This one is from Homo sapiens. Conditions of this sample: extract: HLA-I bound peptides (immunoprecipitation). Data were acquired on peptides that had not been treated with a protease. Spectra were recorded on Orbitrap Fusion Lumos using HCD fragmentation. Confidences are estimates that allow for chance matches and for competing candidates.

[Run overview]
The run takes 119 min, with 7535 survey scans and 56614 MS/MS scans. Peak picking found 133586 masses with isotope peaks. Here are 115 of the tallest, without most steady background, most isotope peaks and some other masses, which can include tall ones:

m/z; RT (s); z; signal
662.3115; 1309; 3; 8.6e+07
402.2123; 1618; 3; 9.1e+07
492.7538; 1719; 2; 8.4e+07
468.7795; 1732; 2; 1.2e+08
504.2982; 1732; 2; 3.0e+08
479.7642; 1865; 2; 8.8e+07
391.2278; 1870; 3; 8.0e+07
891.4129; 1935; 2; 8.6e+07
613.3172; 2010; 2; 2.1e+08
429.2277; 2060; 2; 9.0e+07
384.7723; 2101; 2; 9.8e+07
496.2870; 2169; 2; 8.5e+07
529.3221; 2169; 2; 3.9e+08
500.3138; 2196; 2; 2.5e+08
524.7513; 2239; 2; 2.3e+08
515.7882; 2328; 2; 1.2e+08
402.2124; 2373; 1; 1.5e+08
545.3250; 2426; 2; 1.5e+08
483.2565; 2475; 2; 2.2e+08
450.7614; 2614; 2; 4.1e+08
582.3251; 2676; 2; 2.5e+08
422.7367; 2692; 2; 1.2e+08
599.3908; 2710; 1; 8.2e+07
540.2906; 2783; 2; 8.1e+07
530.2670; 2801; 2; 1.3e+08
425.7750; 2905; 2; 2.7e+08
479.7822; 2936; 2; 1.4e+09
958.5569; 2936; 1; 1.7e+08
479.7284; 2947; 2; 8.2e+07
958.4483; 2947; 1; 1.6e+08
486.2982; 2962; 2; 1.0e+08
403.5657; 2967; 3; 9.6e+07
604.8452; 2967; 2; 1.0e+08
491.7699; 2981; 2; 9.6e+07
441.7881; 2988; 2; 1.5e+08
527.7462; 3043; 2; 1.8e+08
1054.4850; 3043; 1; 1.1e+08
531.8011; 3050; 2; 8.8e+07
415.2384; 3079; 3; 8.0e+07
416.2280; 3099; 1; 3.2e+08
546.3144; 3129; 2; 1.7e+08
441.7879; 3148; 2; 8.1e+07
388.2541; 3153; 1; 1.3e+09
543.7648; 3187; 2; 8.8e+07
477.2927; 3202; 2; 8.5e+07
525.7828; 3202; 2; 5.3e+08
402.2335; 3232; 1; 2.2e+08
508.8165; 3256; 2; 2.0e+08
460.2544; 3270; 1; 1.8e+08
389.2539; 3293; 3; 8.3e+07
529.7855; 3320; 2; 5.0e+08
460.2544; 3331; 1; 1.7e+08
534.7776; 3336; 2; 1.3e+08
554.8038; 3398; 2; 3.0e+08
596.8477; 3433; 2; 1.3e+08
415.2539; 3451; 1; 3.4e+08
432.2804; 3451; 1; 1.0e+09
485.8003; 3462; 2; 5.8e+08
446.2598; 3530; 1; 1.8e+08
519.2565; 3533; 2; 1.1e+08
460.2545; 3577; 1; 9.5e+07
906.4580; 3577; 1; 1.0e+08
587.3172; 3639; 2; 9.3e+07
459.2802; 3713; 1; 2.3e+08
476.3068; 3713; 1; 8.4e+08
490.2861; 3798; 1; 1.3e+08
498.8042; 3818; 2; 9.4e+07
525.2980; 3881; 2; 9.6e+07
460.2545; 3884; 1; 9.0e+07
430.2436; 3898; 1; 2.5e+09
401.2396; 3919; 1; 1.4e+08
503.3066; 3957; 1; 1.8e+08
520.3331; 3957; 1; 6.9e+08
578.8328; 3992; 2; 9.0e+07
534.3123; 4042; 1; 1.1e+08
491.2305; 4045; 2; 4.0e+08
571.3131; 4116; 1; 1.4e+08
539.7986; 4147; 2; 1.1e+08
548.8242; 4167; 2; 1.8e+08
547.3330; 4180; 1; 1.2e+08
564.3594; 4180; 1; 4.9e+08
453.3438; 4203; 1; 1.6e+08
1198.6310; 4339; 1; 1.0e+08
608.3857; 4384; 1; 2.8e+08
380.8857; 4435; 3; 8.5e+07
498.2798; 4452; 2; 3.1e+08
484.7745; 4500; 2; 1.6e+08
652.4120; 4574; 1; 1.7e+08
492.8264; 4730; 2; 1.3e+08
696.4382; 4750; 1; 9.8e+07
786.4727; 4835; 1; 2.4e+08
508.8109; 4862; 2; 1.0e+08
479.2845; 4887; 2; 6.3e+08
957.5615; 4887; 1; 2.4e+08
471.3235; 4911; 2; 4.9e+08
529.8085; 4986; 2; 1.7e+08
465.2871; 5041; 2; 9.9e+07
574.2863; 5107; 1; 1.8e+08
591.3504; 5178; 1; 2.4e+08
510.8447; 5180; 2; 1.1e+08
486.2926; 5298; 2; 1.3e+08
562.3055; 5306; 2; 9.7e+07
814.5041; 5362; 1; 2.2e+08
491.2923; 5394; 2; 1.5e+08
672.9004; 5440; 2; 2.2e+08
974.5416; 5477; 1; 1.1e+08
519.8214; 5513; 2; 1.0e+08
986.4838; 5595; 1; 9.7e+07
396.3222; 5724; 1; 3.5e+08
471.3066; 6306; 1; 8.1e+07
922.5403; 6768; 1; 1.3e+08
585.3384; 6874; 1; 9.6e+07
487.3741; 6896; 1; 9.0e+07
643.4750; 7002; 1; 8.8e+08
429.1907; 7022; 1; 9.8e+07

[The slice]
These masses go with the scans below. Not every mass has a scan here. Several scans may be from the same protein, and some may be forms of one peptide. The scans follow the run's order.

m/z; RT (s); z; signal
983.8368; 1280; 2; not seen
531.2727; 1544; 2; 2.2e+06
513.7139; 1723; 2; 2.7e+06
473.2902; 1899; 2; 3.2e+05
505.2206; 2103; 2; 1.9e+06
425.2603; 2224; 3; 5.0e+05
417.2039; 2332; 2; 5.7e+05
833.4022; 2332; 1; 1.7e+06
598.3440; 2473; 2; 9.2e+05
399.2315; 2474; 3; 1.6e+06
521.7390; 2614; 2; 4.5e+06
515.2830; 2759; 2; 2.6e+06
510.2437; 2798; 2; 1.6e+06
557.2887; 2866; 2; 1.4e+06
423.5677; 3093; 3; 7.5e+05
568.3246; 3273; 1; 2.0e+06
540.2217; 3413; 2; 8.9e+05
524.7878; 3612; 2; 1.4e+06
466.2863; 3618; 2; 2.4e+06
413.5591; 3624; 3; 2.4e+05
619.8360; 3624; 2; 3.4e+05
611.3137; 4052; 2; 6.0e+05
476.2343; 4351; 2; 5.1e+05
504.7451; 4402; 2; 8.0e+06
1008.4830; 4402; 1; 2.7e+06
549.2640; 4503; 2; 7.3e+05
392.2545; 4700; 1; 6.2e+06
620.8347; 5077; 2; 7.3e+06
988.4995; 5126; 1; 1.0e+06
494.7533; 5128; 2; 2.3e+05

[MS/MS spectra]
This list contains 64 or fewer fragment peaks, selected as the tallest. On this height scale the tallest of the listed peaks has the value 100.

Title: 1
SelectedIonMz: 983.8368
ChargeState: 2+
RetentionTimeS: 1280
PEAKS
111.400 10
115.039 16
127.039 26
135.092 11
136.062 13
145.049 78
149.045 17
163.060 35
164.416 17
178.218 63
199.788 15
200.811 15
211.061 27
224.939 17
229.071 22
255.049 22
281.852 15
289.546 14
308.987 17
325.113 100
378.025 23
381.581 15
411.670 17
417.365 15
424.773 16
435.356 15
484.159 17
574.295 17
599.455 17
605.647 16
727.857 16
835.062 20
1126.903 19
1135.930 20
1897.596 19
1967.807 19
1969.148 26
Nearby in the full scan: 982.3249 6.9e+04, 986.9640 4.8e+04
Fragment ions: no assignments
Likeliest peptide: no confident match

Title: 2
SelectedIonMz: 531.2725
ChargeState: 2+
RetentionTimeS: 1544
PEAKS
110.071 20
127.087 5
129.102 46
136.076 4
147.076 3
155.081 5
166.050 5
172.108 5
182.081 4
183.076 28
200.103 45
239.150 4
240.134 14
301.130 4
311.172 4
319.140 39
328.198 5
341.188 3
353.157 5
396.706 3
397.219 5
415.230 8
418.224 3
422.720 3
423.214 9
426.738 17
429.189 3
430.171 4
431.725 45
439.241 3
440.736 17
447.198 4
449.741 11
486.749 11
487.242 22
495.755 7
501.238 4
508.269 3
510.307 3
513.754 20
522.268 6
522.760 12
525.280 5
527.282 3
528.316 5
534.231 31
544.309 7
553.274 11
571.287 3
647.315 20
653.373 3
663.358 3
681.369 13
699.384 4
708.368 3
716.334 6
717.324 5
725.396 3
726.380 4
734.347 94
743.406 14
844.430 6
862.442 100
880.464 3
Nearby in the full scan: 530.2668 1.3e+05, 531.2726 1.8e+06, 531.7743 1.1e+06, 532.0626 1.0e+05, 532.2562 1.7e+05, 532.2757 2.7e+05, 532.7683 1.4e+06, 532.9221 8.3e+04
Fragment ions: {"y1": 182.081, "y2": 319.140, "y3": 447.198, "y4": 534.231, "y5": 647.315, "y6": 734.347, "y7": 862.442, "y7 2+": 431.725, "y8 2+": 495.755, "b2": 200.103, "b3": 328.198, "b4": 415.230, "b5": 528.316, "b7": 743.406, "b8": 880.464, "b8 2+": 440.736, "y2-H2O": 301.130, "y3-H2O": 429.189, "y3-NH3": 430.171, "y6-H2O": 716.334, "y6-NH3": 717.324, "y7-H2O": 844.430, "y7-H2O 2+": 422.720, "y7-NH3 2+": 423.214, "y8-H2O 2+": 486.749, "y8-NH3 2+": 487.242, "b2-NH3": 183.076, "b3-NH3": 311.172, "b4-H2O": 397.219, "b5-H2O": 510.307, "b7-H2O": 725.396, "b7-NH3": 726.380, "a2": 172.108, "prec-H2O 2+": 522.268, "prec-NH3 2+": 522.760, "internal SQH": 353.157, "H immonium": 110.071, "Y immonium": 136.076}
Likeliest peptide: AQKSISQHY
Confidence in the match: 0.99
Competing matches: none
Source protein: RNA polymerase II-associated factor 1 homolog (PAF1, Q8N7H5)

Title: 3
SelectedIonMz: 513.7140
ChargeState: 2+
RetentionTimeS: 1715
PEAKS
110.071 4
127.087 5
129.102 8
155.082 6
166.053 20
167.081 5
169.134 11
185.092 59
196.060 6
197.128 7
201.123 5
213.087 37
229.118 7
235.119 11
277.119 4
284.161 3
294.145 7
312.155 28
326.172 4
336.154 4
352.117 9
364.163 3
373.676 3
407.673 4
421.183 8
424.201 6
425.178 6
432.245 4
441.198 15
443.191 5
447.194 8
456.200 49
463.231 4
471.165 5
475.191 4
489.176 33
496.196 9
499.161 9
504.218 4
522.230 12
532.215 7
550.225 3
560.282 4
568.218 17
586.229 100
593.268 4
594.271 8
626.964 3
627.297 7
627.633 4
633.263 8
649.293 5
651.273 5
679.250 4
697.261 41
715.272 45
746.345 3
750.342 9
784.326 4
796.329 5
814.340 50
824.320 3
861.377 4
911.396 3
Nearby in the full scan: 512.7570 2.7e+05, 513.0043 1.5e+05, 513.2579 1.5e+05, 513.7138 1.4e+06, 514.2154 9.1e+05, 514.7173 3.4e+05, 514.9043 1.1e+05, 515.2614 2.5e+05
Fragment ions: {"y1": 166.053, "y3": 352.117, "y4": 489.176, "y5": 586.229, "y6": 715.272, "y7": 814.340, "y7 2+": 407.673, "y8": 911.396, "y8 2+": 456.200, "b2": 213.087, "b3": 312.155, "b4": 441.198, "b8": 861.377, "y4-CH4SO": 425.178, "y4-H2O": 471.165, "y5-CH4SO": 522.230, "y5-H2O": 568.218, "y6-CH4SO": 651.273, "y6-H2O": 697.261, "y7-CH4SO": 750.342, "y7-H2O": 796.329, "y8-CH4SO 2+": 424.201, "y8-H2O 2+": 447.194, "b3-H2O": 294.145, "a2": 185.092, "a3": 284.161, "internal PV-CO": 169.134, "internal PV": 197.128, "internal VE-CO": 201.123, "internal VE": 229.118, "internal PH": 235.119, "internal PVE": 326.172, "internal EPH": 364.163, "internal EPHG": 421.183, "internal VEPH": 463.231, "internal PVEPH": 560.282, "H immonium": 110.071}
Likeliest peptide: DPVEPHGEM(+15.99)
Confidence in the match: 0.99
Competing matches: none
Source protein: Transcription intermediary factor 1-beta (TRIM28, Q13263)

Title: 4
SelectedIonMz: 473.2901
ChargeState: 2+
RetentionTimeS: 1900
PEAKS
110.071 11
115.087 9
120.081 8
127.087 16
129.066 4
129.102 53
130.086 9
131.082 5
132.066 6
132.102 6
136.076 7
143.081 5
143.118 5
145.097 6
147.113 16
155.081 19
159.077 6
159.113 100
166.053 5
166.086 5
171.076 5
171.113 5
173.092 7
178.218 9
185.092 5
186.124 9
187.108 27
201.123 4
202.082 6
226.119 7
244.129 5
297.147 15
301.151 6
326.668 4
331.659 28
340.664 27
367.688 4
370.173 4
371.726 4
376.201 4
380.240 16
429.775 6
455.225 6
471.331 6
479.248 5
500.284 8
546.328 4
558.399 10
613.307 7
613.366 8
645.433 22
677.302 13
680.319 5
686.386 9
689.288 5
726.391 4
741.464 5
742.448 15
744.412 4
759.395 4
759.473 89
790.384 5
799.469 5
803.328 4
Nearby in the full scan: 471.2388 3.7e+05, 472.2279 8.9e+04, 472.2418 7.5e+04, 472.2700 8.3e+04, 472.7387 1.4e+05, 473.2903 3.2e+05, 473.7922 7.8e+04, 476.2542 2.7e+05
Fragment ions: {"y1": 147.113, "y5": 558.399, "y6": 645.433, "y7": 759.473, "y7 2+": 380.240, "y8 2+": 429.775, "b2": 187.108, "b3": 301.151, "b7": 686.386, "b8": 799.469, "y1-H2O": 129.102, "y1-NH3": 130.086, "y7-H2O": 741.464, "y7-NH3": 742.448, "y7-NH3 2+": 371.726, "b4-H2O": 370.173, "a2": 159.113, "internal GK": 186.124, "internal NS": 202.082}
Likeliest peptide: SVNSGKLLK
Confidence in the match: 0.99
Competing matches: none
Source protein: Alpha-protein kinase 1 (ALPK1, Q96QP1)

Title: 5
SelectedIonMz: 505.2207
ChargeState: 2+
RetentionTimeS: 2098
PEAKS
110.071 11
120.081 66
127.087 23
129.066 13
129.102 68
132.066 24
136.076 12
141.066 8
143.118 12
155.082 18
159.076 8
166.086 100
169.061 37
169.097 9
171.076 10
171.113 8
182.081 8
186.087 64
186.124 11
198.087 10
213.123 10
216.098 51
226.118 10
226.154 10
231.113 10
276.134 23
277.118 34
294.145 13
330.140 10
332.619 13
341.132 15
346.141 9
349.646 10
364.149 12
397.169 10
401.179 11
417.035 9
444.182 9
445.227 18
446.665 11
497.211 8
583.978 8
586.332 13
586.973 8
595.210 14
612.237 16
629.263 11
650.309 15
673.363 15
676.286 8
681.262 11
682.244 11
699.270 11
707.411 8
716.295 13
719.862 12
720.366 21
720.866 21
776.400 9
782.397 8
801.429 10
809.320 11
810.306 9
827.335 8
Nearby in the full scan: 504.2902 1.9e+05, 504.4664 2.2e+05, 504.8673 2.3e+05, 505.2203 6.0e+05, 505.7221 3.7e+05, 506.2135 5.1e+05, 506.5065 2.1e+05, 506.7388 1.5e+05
Fragment ions: {"y1": 166.086, "y2": 294.145, "b2": 186.087, "b4": 401.179, "b6": 629.263, "b7": 716.295, "y2-H2O": 276.134, "y2-NH3": 277.118, "y3-NH3": 364.149, "b2-NH3": 169.061, "b5-H2O": 497.211, "b6-NH3": 612.237, "b7-NH3": 699.270, "b8-NH3": 827.335, "internal NTN": 330.140, "internal NTNN": 444.182, "F immonium": 120.081}
Likeliest peptide: GQNTNNSQF
Confidence in the match: 0.99
Competing matches: none
Source protein: E3 SUMO-protein ligase RanBP2 (RANBP2, P49792)

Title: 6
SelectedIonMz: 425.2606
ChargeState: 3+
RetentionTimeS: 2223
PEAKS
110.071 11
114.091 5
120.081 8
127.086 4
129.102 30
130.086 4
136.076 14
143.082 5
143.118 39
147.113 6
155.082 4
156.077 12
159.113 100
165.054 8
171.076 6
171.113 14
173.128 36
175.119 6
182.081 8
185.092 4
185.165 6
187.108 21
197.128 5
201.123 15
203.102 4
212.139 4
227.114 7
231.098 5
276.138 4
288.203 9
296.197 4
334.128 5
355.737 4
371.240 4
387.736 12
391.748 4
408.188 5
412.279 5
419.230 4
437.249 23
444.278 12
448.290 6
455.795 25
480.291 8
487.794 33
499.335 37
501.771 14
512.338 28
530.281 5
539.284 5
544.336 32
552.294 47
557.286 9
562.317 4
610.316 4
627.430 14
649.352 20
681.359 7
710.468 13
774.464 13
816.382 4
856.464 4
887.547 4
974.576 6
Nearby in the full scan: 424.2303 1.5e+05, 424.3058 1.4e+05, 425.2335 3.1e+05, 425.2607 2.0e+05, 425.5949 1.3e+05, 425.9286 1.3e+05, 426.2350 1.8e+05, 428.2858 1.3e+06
Fragment ions: {"y1": 147.113, "y4": 499.335, "y5": 627.430, "y6": 774.464, "y6 2+": 387.736, "y7": 887.547, "y7 2+": 444.278, "y8": 974.576, "y8 2+": 487.794, "y9 2+": 544.336, "b2": 187.108, "y1-H2O": 129.102, "y1-NH3": 130.086, "y6-CH4SO": 710.468, "y6-CH4SO 2+": 355.737, "y7-CH4SO 2+": 412.279, "y8-CH4SO 2+": 455.795, "y9-CH4SO 2+": 512.338, "a2": 159.113}
Likeliest peptide: SVISIM(+15.99)KPVRK
Confidence in the match: 0.99
Competing matches: none
Source protein: E3 ubiquitin-protein ligase UBR4 (UBR4, Q5T4S7)

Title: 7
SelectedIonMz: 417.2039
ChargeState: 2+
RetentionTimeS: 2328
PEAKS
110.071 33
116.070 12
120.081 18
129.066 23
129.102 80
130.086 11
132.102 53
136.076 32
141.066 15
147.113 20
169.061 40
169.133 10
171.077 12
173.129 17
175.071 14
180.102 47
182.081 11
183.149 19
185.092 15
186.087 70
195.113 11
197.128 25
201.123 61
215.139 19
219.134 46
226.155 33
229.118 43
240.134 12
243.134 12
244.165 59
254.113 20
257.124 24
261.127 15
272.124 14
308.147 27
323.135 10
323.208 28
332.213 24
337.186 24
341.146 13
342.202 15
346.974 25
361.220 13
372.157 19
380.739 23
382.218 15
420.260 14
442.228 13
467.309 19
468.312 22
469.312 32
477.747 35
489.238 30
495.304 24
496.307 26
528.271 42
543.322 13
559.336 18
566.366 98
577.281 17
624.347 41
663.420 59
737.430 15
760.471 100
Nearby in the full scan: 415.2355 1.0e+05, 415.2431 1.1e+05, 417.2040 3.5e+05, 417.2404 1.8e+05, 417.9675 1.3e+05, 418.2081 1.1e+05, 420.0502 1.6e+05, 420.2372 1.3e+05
Fragment ions: {"y1": 132.102, "y2": 219.134, "y6": 577.281, "b2": 186.087, "b3": 257.124, "y2-H2O": 201.123, "b2-NH3": 169.061}
Likeliest peptide: GQAPSSSSL
Confidence in the match: 0.95
Competing matches: none
Source protein: E3 ubiquitin-protein ligase UBR4 (UBR4, Q5T4S7)
Probably mixed in: VEIM(+15.99)PPPPKPK (3+, m/z 416.91): y1 147.113, b2 229.118, y2 244.165, b3 342.202, y4 469.312, b4 489.238, y5 566.366, y6 663.420, y7 760.471

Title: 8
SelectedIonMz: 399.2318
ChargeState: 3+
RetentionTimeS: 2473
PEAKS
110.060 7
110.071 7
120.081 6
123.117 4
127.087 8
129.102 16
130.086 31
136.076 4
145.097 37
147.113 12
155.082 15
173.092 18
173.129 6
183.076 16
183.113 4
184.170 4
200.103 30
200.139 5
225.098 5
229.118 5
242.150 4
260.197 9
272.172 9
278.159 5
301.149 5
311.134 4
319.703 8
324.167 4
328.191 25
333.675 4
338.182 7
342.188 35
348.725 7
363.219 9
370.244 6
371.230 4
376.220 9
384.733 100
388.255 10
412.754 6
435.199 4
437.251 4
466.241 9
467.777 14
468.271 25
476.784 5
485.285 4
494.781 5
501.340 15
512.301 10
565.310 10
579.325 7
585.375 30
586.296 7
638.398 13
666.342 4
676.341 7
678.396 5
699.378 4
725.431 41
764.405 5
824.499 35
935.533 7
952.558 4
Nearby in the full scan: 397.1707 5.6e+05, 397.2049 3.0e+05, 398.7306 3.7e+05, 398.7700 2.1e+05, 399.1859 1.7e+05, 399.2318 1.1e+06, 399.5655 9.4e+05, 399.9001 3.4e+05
Fragment ions: {"y1": 147.113, "y2": 260.197, "y3": 388.255, "y4": 501.340, "y5": 638.398, "y5 2+": 319.703, "y6": 725.431, "y6 2+": 363.219, "y7": 824.499, "y7 2+": 412.754, "y8": 952.558, "y8 2+": 476.784, "y9 2+": 512.301, "b2": 173.092, "y1-H2O": 129.102, "y1-NH3": 130.086, "y3-H2O": 370.244, "y3-NH3": 371.230, "y8-NH3": 935.533, "y8-H2O 2+": 467.777, "y8-NH3 2+": 468.271, "b2-H2O": 155.082, "a2": 145.097, "internal AQ": 200.103, "internal SH": 225.098, "internal LQ": 242.150, "internal TAQ": 301.149, "internal VSH": 324.167, "internal SHL": 338.182, "internal VSHL": 437.251, "internal SHLQ": 466.241, "H immonium": 110.071}
Likeliest peptide: ATAQVSHLQLK
Confidence in the match: 0.99
Competing matches: none
Source protein: FK506-binding protein 15 (FKBP15, Q5T1M5)

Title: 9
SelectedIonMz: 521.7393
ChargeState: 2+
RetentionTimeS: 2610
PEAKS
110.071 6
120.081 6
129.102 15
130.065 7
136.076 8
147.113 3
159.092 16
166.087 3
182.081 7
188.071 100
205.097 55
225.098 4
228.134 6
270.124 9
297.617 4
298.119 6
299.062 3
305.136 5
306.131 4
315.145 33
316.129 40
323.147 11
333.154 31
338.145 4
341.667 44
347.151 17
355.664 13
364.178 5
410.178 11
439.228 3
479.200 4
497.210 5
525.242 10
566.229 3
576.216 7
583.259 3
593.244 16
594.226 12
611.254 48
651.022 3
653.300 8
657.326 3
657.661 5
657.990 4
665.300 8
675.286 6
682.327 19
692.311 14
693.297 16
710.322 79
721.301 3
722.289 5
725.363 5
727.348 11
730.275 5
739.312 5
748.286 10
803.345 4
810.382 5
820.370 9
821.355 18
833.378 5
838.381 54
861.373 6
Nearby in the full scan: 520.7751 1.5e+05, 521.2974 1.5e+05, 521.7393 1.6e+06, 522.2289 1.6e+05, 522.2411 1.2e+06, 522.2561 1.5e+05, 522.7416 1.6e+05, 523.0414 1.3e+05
Fragment ions: {"y1": 205.097, "y2": 333.154, "b3": 323.147, "b4": 410.178, "b5": 497.210, "b6": 611.254, "b6 2+": 306.131, "b7": 710.322, "b7 2+": 355.664, "b8": 838.381, "y2-H2O": 315.145, "y2-NH3": 316.129, "b3-H2O": 305.136, "b5-H2O": 479.200, "b6-H2O": 593.244, "b6-NH3": 594.226, "b6-NH3 2+": 297.617, "b7-H2O": 692.311, "b7-NH3": 693.297, "b7-NH3 2+": 347.151, "b8-H2O": 820.370, "b8-NH3": 821.355, "a6": 583.259, "a7": 682.327, "a8": 810.382, "internal HS": 225.098, "internal VQ": 228.134, "H immonium": 110.071, "W immonium": 159.092}
Likeliest peptide: GQHSSNVQW
Confidence in the match: 0.98
Competing matches: none
Source protein: E3 SUMO-protein ligase RanBP2 (RANBP2, P49792)

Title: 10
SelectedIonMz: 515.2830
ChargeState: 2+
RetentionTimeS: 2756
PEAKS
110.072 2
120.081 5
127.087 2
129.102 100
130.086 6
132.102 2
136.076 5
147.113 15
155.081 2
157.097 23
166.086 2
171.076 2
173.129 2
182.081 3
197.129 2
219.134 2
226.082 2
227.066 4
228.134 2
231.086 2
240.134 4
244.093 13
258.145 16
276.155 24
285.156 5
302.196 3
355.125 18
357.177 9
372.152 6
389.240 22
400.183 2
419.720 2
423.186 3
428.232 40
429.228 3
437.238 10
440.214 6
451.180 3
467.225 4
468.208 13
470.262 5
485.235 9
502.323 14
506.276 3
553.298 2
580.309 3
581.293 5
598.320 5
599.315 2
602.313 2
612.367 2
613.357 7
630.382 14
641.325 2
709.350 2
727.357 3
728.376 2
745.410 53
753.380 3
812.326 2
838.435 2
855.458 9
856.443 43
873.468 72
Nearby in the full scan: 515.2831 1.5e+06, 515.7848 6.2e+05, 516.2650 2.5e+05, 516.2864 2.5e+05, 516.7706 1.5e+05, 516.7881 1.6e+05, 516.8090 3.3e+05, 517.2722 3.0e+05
Fragment ions: {"y1": 147.113, "y2": 276.155, "y3": 389.240, "y4": 502.323, "y5": 630.382, "y6": 745.410, "y7": 873.468, "y7 2+": 437.238, "b2": 157.097, "b3": 285.156, "b4": 400.183, "b6": 641.325, "y1-NH3": 130.086, "y2-H2O": 258.145, "y5-H2O": 612.367, "y5-NH3": 613.357, "y6-NH3": 728.376, "y7-H2O": 855.458, "y7-NH3": 856.443, "y7-H2O 2+": 428.232, "a2": 129.102, "prec-H2O 2+": 506.276, "internal VQ": 228.134, "internal QD": 244.093, "internal DQL": 357.177, "internal QDQ": 372.152, "internal DQLI": 470.262, "internal QDQL": 485.235}
Likeliest peptide: GVQDQLIEK
Confidence in the match: 0.99
Competing matches: none
Source protein: Chromatin modification-related protein MEAF6 (MEAF6, Q9HAF1)

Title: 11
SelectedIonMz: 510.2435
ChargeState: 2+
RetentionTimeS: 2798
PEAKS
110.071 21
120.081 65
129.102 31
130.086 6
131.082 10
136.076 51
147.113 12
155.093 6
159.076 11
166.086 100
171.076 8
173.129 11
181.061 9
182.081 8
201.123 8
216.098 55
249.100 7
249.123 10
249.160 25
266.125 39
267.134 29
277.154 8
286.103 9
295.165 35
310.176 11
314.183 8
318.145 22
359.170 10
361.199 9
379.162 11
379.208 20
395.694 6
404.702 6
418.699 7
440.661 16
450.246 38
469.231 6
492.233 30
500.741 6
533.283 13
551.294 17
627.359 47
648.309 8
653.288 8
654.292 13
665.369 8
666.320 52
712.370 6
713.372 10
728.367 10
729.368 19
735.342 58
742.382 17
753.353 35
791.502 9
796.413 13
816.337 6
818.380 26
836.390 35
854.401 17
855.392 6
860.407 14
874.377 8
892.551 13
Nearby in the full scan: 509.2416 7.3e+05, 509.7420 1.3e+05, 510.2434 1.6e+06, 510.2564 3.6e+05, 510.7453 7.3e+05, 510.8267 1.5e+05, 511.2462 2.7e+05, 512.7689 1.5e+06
Fragment ions: {"y1": 166.086, "y2": 267.134, "b2": 266.125, "b3": 379.208, "b4": 450.246, "b5": 551.294, "b6": 666.320, "b7": 753.353, "b8": 854.401, "y2-H2O": 249.123, "b2-NH3": 249.100, "b3-H2O": 361.199, "b5-H2O": 533.283, "b6-H2O": 648.309, "b7-H2O": 735.342, "b8-H2O": 836.390, "b8-H2O 2+": 418.699, "H immonium": 110.071, "F immonium": 120.081}
Likeliest peptide: HQLATDSTF
Confidence in the match: 0.99
Competing matches: none
Source protein: Transcription intermediary factor 1-beta (TRIM28, Q13263)

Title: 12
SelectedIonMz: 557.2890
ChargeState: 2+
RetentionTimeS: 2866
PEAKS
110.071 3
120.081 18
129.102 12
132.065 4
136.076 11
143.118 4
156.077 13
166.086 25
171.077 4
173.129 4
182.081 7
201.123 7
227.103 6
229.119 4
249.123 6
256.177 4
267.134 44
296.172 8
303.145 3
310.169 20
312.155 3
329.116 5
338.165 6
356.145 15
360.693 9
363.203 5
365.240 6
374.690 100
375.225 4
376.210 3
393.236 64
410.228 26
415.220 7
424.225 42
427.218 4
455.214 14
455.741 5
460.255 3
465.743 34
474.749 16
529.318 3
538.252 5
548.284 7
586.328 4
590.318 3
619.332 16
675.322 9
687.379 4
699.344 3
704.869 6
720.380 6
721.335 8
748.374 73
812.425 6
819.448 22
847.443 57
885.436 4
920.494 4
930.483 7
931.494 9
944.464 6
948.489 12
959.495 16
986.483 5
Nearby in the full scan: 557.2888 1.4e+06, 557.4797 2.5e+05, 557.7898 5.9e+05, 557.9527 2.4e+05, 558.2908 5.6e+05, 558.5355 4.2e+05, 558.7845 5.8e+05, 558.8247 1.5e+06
Fragment ions: {"y1": 166.086, "y2": 267.134, "y6": 721.335, "b2": 256.177, "b3": 393.236, "b5": 619.332, "b5 2+": 310.169, "b6": 748.374, "b6 2+": 374.690, "b7": 847.443, "b7 2+": 424.225, "b8": 948.489, "b8 2+": 474.749, "y2-H2O": 249.123, "b3-H2O": 375.225, "b3-NH3": 376.210, "b7-H2O 2+": 415.220, "b8-H2O": 930.483, "b8-H2O 2+": 465.743, "a3": 365.240, "a6": 720.380, "a7": 819.448, "a8": 920.494, "prec-H2O 2+": 548.284, "internal VT-CO": 173.129, "internal VT": 201.123, "internal PE": 227.103, "internal EV": 229.119, "internal PEE": 356.145, "internal PEEV": 455.214, "H immonium": 110.071, "F immonium": 120.081}
Likeliest peptide: RVHPEEVTF
Confidence in the match: 0.99
Competing matches: none
Source protein: NACHT, LRR and PYD domains-containing protein 1 (NLRP1, Q9C000)

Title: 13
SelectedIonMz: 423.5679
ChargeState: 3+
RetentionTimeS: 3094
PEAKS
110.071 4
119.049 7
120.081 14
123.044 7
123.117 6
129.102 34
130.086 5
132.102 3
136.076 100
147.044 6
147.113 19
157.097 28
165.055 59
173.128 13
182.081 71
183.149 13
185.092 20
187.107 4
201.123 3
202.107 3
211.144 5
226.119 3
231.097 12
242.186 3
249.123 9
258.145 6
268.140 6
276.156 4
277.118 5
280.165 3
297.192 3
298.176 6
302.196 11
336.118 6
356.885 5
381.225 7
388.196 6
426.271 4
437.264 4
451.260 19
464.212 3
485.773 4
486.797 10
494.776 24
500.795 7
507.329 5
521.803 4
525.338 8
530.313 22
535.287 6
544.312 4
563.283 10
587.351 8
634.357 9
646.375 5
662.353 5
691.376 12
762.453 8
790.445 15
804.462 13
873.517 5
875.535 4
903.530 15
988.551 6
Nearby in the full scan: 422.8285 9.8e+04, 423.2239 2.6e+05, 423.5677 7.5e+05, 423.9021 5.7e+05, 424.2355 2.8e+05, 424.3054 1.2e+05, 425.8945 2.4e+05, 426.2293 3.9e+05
Fragment ions: {"y1": 182.081, "b2": 185.092, "b3": 298.176, "b4": 426.271, "b5": 525.338, "b8": 873.517, "b8 2+": 437.264, "b9": 988.551, "b9 2+": 494.776, "b10 2+": 544.312, "b3-H2O": 280.165, "b5-H2O": 507.329, "b9-H2O 2+": 485.773, "a2": 157.097, "internal YGD": 336.118, "internal KYGD": 464.212, "Y immonium": 136.076}
Likeliest peptide: SPIKVKYGDVY
Confidence in the match: 0.99
Competing matches: none
Source protein: Sushi repeat-containing protein SRPX (SRPX, P78539)

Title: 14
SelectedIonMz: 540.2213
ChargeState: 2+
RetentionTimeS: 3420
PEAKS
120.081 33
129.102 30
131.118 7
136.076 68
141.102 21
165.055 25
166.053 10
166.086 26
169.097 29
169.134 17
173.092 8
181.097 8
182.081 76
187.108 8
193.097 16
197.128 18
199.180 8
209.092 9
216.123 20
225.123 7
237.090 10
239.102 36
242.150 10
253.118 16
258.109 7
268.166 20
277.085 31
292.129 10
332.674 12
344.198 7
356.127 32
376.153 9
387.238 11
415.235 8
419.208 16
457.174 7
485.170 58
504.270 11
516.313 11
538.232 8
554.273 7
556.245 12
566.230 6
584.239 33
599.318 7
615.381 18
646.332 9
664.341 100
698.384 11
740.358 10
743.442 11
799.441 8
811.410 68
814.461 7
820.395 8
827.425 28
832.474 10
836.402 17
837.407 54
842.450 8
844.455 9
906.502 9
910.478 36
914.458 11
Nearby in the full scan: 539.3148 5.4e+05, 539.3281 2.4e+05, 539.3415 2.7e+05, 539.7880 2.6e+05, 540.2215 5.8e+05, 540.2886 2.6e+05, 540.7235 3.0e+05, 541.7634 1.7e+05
Fragment ions: {"y1": 182.081, "y2": 239.102, "b2": 209.092, "b3": 356.127, "b4": 485.170, "b5": 584.239, "b3-CH4SO": 292.129, "b5-H2O": 566.230, "a2": 181.097, "a4": 457.174, "a5": 556.245, "internal M(+15.99)EV": 376.153, "Y immonium": 136.076}
Likeliest peptide: (-17.03)-QPM(+15.99)EVQEGY
Confidence in the match: 0.99
Competing matches: none
Source protein: Transcription intermediary factor 1-beta (TRIM28, Q13263)
Probably mixed in: ALREEVESF (2+, m/z 540.27): y1 166.086, y2 253.118, b5 599.318, b6 698.384, b7 827.425, b8 914.458

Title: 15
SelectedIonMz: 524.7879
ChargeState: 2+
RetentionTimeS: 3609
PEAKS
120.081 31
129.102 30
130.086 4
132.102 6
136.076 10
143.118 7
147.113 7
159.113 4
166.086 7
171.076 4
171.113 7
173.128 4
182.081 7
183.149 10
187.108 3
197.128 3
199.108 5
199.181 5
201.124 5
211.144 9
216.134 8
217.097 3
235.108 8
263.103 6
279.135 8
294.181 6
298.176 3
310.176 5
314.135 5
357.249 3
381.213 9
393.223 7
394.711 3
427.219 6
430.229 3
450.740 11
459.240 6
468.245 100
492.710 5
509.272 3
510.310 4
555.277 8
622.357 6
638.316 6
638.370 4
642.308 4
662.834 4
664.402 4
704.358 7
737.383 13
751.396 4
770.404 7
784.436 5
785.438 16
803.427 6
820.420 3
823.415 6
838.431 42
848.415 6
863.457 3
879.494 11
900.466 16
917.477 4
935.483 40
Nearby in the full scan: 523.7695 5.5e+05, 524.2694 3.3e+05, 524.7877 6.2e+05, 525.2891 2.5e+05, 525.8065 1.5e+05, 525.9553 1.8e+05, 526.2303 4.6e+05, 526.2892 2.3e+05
Fragment ions: {"y1": 166.086, "y2": 294.181, "y3": 381.213, "y4": 509.272, "y5": 622.357, "y6": 737.383, "y7": 838.431, "y8": 935.483, "y8 2+": 468.245, "b2": 211.144, "b4": 427.219, "y7-H2O": 820.420, "y8-H2O": 917.477, "y8-H2O 2+": 459.240, "a2": 183.149, "internal PT-CO": 171.113, "internal PT": 199.108, "internal SK": 216.134, "internal PTD": 314.135, "internal PTDLQ": 555.277, "internal PTDLQS": 642.308, "F immonium": 120.081}
Likeliest peptide: IPTDLQSKF
Confidence in the match: 0.99
Competing matches: none
Source protein: Phosphatidylinositol 3,4,5-trisphosphate-dependent Rac exchanger 2 protein (PREX2, Q70Z35)

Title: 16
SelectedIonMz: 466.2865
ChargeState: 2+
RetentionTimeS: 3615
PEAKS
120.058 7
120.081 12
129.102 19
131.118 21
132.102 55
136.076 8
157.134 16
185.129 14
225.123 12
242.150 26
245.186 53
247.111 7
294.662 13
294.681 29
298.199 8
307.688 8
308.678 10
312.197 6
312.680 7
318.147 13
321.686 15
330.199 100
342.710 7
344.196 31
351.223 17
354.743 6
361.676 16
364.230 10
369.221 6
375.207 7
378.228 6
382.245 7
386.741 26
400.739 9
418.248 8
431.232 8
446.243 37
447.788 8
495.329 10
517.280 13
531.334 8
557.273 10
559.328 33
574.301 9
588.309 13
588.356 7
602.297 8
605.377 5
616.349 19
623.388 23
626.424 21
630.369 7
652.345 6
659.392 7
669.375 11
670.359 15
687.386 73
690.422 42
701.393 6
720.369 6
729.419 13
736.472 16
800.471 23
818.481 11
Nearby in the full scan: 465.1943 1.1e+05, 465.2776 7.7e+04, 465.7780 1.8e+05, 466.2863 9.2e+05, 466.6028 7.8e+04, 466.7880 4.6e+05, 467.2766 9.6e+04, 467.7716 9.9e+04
Fragment ions: {"y1": 132.102, "y2": 245.186, "y6": 690.422, "y7": 818.481, "b2": 242.150, "b4": 517.280, "b5": 616.349, "b5 2+": 308.678, "b6": 687.386, "b6 2+": 344.196, "b7": 800.471, "b7 2+": 400.739, "y6-CH4SO": 626.424, "b2-NH3": 225.123, "b6-CH4SO": 623.388, "b6-H2O": 669.375, "b6-NH3": 670.359, "b7-CH4SO": 736.472, "a5": 588.356, "a6": 659.392, "internal M(+15.99)VA": 318.147, "internal KM(+15.99)V": 375.207, "internal M(+15.99)VAL": 431.232, "internal KM(+15.99)VA": 446.243}
Likeliest peptide: LQKM(+15.99)VALL
Confidence in the match: 0.99
Competing matches: none
Source protein: Catenin beta-1 (CTNNB1, P35222)

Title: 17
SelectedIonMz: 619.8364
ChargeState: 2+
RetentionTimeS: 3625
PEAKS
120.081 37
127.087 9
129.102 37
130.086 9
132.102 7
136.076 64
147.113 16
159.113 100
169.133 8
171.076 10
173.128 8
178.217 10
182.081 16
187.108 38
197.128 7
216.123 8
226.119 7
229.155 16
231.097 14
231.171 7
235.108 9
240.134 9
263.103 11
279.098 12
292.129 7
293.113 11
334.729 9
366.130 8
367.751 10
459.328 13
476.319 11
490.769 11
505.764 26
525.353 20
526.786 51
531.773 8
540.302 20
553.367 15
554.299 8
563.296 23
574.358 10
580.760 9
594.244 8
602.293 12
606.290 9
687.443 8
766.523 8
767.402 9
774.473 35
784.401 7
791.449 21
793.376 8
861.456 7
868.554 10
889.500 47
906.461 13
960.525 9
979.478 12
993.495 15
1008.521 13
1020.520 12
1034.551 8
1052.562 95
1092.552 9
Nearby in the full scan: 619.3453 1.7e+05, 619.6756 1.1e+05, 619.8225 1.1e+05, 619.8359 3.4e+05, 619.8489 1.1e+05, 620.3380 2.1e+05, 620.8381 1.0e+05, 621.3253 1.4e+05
Fragment ions: {"y1": 147.113, "y4": 459.328, "y5": 574.358, "y6": 687.443, "y7": 774.473, "y8": 889.500, "y9": 1052.562, "y9 2+": 526.786, "b2": 187.108, "b9": 979.478, "b10": 1092.552, "y1-H2O": 129.102, "y1-NH3": 130.086, "y9-H2O": 1034.551, "a2": 159.113, "internal YD": 279.098, "internal YDS": 366.130, "Y immonium": 136.076}
Likeliest peptide: SVYDSLDKALK
Confidence in the match: 0.99
Competing matches: none
Source protein: Serine/threonine-protein kinase A-Raf (ARAF, P10398)

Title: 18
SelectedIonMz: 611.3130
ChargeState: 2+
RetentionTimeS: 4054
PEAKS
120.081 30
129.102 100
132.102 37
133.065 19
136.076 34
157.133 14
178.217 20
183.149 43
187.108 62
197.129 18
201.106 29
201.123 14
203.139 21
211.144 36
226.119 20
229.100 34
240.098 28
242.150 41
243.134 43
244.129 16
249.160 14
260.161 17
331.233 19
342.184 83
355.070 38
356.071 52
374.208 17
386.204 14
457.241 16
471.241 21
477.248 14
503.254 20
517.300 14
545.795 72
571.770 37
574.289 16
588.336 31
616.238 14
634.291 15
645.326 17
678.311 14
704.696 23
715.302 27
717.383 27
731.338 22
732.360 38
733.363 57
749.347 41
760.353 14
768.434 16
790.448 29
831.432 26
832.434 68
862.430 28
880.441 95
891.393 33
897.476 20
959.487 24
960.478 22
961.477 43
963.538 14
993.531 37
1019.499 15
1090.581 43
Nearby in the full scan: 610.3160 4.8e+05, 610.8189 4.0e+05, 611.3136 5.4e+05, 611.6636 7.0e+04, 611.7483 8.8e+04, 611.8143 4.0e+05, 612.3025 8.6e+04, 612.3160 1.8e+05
Fragment ions: {"y1": 132.102, "y2": 203.139, "y3": 331.233, "y5": 517.300, "y6": 588.336, "y7": 717.383, "y8": 880.441, "y9": 993.531, "y10": 1090.581, "y10 2+": 545.795, "b2": 229.100, "b3": 342.184, "b5": 634.291, "b8": 891.393, "b9": 1019.499, "y8-H2O": 862.430, "a2": 201.106, "internal PIY": 374.208, "internal AADK": 386.204, "internal PIYE": 503.254, "internal PIYEA": 574.289, "internal PIYEAA": 645.326, "Y immonium": 136.076}
Likeliest peptide: MPIYEAADKAL
Confidence in the match: 0.99
Competing matches: none
Source protein: E3 ubiquitin-protein ligase UBR4 (UBR4, Q5T4S7)

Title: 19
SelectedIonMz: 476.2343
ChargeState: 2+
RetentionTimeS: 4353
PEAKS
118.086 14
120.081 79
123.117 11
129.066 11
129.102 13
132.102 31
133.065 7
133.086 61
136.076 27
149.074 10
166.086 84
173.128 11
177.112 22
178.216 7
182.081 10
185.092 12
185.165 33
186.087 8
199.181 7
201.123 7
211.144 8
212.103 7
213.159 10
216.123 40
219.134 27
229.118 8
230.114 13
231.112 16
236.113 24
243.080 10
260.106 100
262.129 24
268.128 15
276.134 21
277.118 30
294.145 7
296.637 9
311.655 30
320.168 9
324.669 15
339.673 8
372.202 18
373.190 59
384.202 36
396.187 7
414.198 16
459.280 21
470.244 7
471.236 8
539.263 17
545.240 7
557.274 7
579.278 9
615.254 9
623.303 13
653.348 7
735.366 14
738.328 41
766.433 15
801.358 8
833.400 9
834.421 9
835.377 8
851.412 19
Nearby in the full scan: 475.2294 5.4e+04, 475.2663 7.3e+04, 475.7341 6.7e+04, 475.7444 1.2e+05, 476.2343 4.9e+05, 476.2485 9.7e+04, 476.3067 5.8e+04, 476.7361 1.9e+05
Fragment ions: {"y1": 166.086, "y2": 294.145, "y5": 579.278, "b2": 260.106, "b3": 373.190, "b4": 470.244, "b5": 557.274, "y2-H2O": 276.134, "y2-NH3": 277.118, "b2-NH3": 243.080, "b5-H2O": 539.263, "internal PSTQ": 414.198, "F immonium": 120.081}
Likeliest peptide: MQIPSTQF
Confidence in the match: 0.99
Competing matches: none
Source protein: Catenin beta-1 (CTNNB1, P35222)

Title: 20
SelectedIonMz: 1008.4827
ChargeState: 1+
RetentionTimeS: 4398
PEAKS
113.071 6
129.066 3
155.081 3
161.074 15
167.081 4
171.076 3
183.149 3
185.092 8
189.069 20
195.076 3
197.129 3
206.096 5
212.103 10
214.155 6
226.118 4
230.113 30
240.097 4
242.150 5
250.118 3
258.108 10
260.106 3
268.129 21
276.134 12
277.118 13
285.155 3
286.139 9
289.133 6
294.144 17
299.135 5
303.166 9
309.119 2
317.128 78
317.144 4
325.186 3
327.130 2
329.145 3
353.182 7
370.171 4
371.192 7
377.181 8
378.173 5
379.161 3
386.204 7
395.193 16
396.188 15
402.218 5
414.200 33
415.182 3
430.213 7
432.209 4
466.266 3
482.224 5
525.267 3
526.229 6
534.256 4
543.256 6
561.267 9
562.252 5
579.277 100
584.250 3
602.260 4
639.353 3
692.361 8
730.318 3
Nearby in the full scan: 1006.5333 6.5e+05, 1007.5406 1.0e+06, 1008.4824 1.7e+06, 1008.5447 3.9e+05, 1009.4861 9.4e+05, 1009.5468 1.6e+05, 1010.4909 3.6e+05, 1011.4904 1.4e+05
Against scan 19, the neutral mass is about 57.02 Da heavier. The peaks in common include that scan's y2 and y5. Moved by the same mass: scan 19's b2 to 317.128 (b3 here), b3 to 430.213 (b4 here).
Fragment ions: {"y2": 294.144, "y3": 395.193, "y4": 482.224, "y5": 579.277, "y6": 692.361, "b2": 189.069, "b3": 317.128, "b4": 430.213, "y2-H2O": 276.134, "y3-H2O": 377.181, "y5-H2O": 561.267, "y5-NH3": 562.252, "a2": 161.074, "a3": 289.133, "a4": 402.218, "internal PS-H2O": 167.081, "internal PS": 185.092, "internal TQ-H2O": 212.103, "internal QI-CO": 214.155, "internal TQ": 230.113, "internal QI": 242.150, "internal MQ": 260.106, "internal PST-H2O": 268.129, "internal PST": 286.139, "internal STQ-H2O": 299.135, "internal STQ": 317.144, "internal PSTQ": 414.200}
Likeliest peptide: GMQIPSTQF
Confidence in the match: 0.99
Competing matches: none
Source protein: Catenin beta-1 (CTNNB1, P35222)

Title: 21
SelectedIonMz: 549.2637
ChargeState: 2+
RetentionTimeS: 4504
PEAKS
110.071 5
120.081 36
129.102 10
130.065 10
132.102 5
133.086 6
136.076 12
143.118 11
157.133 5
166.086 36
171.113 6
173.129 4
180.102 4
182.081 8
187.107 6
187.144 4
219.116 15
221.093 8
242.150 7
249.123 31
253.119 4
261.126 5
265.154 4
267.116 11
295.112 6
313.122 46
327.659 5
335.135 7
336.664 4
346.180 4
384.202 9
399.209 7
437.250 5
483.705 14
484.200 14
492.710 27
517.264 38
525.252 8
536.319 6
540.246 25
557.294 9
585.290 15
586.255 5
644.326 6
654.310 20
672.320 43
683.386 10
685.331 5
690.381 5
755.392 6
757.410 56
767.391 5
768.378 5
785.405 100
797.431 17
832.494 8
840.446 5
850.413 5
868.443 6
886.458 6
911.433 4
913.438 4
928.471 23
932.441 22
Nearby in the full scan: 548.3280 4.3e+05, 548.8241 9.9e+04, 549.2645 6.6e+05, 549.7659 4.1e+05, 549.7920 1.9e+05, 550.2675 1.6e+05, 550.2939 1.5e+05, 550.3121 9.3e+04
Fragment ions: {"y1": 166.086, "y2": 313.122, "b3": 399.209, "b4": 585.290, "b5": 672.320, "b5 2+": 336.664, "b6": 785.405, "b7": 932.441, "y2-CH4SO": 249.123, "y2-H2O": 295.112, "b5-H2O": 654.310, "b5-H2O 2+": 327.659, "b6-H2O": 767.391, "b6-NH3": 768.378, "b6-H2O 2+": 384.202, "b7-CH4SO": 868.443, "a4": 557.294, "a5": 644.326, "a6": 757.410, "prec-CH4SO 2+": 517.264, "internal IM(+15.99)": 261.126, "F immonium": 120.081}
Likeliest peptide: RQNWSIM(+15.99)F
Confidence in the match: 0.99
Competing matches: none
Source protein: FK506-binding protein 15 (FKBP15, Q5T1M5)
Probably mixed in: AVMNFVVRY (2+, m/z 549.79): b2 171.113, y1 182.081, y3 437.250, y4 536.319, y5 683.386, y6 797.431, y7 928.471

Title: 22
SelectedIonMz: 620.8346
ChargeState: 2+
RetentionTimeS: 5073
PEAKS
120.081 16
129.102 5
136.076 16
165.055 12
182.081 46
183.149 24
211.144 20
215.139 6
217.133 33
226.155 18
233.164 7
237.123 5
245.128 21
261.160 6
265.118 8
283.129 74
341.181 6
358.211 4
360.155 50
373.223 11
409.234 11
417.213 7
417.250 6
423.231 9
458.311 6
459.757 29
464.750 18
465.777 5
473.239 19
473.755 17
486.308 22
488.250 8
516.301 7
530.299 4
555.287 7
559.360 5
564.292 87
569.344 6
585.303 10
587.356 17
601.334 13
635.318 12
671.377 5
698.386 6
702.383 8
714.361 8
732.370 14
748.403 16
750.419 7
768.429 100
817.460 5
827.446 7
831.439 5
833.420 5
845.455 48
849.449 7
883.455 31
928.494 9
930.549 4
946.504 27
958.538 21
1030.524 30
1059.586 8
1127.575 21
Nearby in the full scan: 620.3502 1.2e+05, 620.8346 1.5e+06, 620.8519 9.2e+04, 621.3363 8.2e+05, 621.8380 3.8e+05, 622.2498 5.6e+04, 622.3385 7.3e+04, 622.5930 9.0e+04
Fragment ions: {"y1": 182.081, "y2": 283.129, "y5": 671.377, "y6": 768.429, "y7": 883.455, "y8": 1030.524, "y9": 1127.575, "y9 2+": 564.292, "b2": 211.144, "b3": 358.211, "b4": 473.239, "b6": 698.386, "b7": 845.455, "b7 2+": 423.231, "b8": 958.538, "b9": 1059.586, "b9 2+": 530.299, "y2-H2O": 265.118, "y6-H2O": 750.419, "y9-H2O 2+": 555.287, "b6-NH3 2+": 341.181, "b7-H2O": 827.446, "a2": 183.149, "a7": 817.460, "a8": 930.549, "internal IT": 215.139, "internal PF-CO": 217.133, "internal PK": 226.155, "internal FI-CO": 233.164, "internal PF": 245.128, "internal FI": 261.160, "internal PFD": 360.155, "internal PKF": 373.223, "internal PKFI": 486.308, "internal FDPK": 488.250, "internal PFDPK": 585.303, "internal PKFIT": 587.356, "internal PFDPKF": 732.370, "F immonium": 120.081, "Y immonium": 136.076}
Likeliest peptide: IPFDPKFITY
Confidence in the match: 0.99
Competing matches: none
Source protein: RNA polymerase II-associated factor 1 homolog (PAF1, Q8N7H5)

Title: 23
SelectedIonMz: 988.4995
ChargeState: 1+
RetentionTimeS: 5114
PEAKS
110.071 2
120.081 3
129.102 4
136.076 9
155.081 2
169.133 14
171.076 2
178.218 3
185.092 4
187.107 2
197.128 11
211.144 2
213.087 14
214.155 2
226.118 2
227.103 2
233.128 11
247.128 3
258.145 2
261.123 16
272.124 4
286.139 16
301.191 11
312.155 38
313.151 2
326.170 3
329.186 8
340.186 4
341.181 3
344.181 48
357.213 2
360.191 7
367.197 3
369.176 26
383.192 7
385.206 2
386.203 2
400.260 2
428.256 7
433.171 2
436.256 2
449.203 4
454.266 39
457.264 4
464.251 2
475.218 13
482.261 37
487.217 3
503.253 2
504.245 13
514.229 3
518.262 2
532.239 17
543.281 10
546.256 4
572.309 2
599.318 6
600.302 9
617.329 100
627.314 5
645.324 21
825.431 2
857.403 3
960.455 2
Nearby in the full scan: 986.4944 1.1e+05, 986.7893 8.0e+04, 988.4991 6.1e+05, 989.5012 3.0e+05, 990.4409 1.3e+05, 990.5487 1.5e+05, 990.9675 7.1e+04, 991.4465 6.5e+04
Fragment ions: {"y2": 247.128, "y3": 344.181, "y4": 457.264, "y8": 825.431, "b2": 261.123, "b3": 360.191, "b4": 475.218, "b5": 532.239, "b6": 645.324, "b8": 857.403, "y3-H2O": 326.170, "b5-H2O": 514.229, "b6-H2O": 627.314, "a2": 233.128, "a5": 504.245, "a6": 617.329, "internal VDG": 272.124, "internal DGL": 286.139, "internal PVD": 312.155, "internal PVDG": 369.176, "internal DGLP": 383.192, "internal VDGL": 385.206, "internal PVDGL": 482.261, "Y immonium": 136.076}
Likeliest peptide: YPVDGLPDL
Confidence in the match: 0.99
Competing matches: none
Source protein: Catenin beta-1 (CTNNB1, P35222)

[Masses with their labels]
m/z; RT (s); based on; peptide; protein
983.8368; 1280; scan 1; no label; -
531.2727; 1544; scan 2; AQKSISQHY; PAF1
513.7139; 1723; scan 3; DPVEPHGEM(+15.99); TRIM28
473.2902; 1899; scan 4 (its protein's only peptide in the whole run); SVNSGKLLK; ALPK1 (rests on one peptide)
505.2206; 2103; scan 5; GQNTNNSQF; RANBP2
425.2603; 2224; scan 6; SVISIM(+15.99)KPVRK; UBR4
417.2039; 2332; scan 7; GQAPSSSSL; UBR4
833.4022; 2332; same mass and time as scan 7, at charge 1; GQAPSSSSL; UBR4
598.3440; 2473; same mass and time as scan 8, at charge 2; ATAQVSHLQLK; FKBP15
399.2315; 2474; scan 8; ATAQVSHLQLK; FKBP15
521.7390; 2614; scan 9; GQHSSNVQW; RANBP2
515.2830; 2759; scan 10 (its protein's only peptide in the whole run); GVQDQLIEK; MEAF6 (rests on one peptide)
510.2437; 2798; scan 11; HQLATDSTF; TRIM28
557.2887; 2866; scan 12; RVHPEEVTF; NLRP1
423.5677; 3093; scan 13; SPIKVKYGDVY; SRPX
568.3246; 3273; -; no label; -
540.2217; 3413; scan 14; (-17.03)-QPM(+15.99)EVQEGY; TRIM28
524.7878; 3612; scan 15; IPTDLQSKF; PREX2
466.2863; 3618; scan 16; LQKM(+15.99)VALL; CTNNB1
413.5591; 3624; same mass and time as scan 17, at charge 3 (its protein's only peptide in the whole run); SVYDSLDKALK; ARAF (rests on one peptide)
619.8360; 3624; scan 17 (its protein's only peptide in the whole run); SVYDSLDKALK; ARAF (rests on one peptide)
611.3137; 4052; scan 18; MPIYEAADKAL; UBR4
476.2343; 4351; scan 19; MQIPSTQF; CTNNB1
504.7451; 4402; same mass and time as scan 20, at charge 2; GMQIPSTQF; CTNNB1
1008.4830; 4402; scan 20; GMQIPSTQF; CTNNB1
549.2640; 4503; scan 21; RQNWSIM(+15.99)F; FKBP15
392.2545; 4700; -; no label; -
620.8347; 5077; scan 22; IPFDPKFITY; PAF1
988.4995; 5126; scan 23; YPVDGLPDL; CTNNB1
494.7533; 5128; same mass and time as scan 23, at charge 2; YPVDGLPDL; CTNNB1

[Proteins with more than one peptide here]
- Scans 2 and 22: 2 peptides of RNA polymerase II-associated factor 1 homolog (PAF1, Q8N7H5). These scans cover residues 42-51 and 186-194 of its 531 residues.
- Scans 3, 11 and 14: 3 peptides of Transcription intermediary factor 1-beta (TRIM28, Q13263). These scans cover residues 381-389, 441-449 and 721-729 of its 835 residues.
- Scans 5 and 9: 2 peptides of E3 SUMO-protein ligase RanBP2 (RANBP2, P49792). These scans cover residues 301-309 and 3164-3172 of its 3224 residues.
- Scans 6, 7 and 18: 3 peptides of E3 ubiquitin-protein ligase UBR4 (UBR4, Q5T4S7). These scans cover residues 2261-2271, 2845-2853 and 5132-5142 of its 5183 residues.
- Scans 8 and 21: 2 peptides of FK506-binding protein 15 (FKBP15, Q5T1M5). These scans cover residues 147-154 and 648-658 of its 1219 residues.
- Scans 16, 19, 20 and 23: 4 peptides of Catenin beta-1 (CTNNB1, P35222). These scans cover residues 106-114, 279-286 and 748-756 of its 781 residues.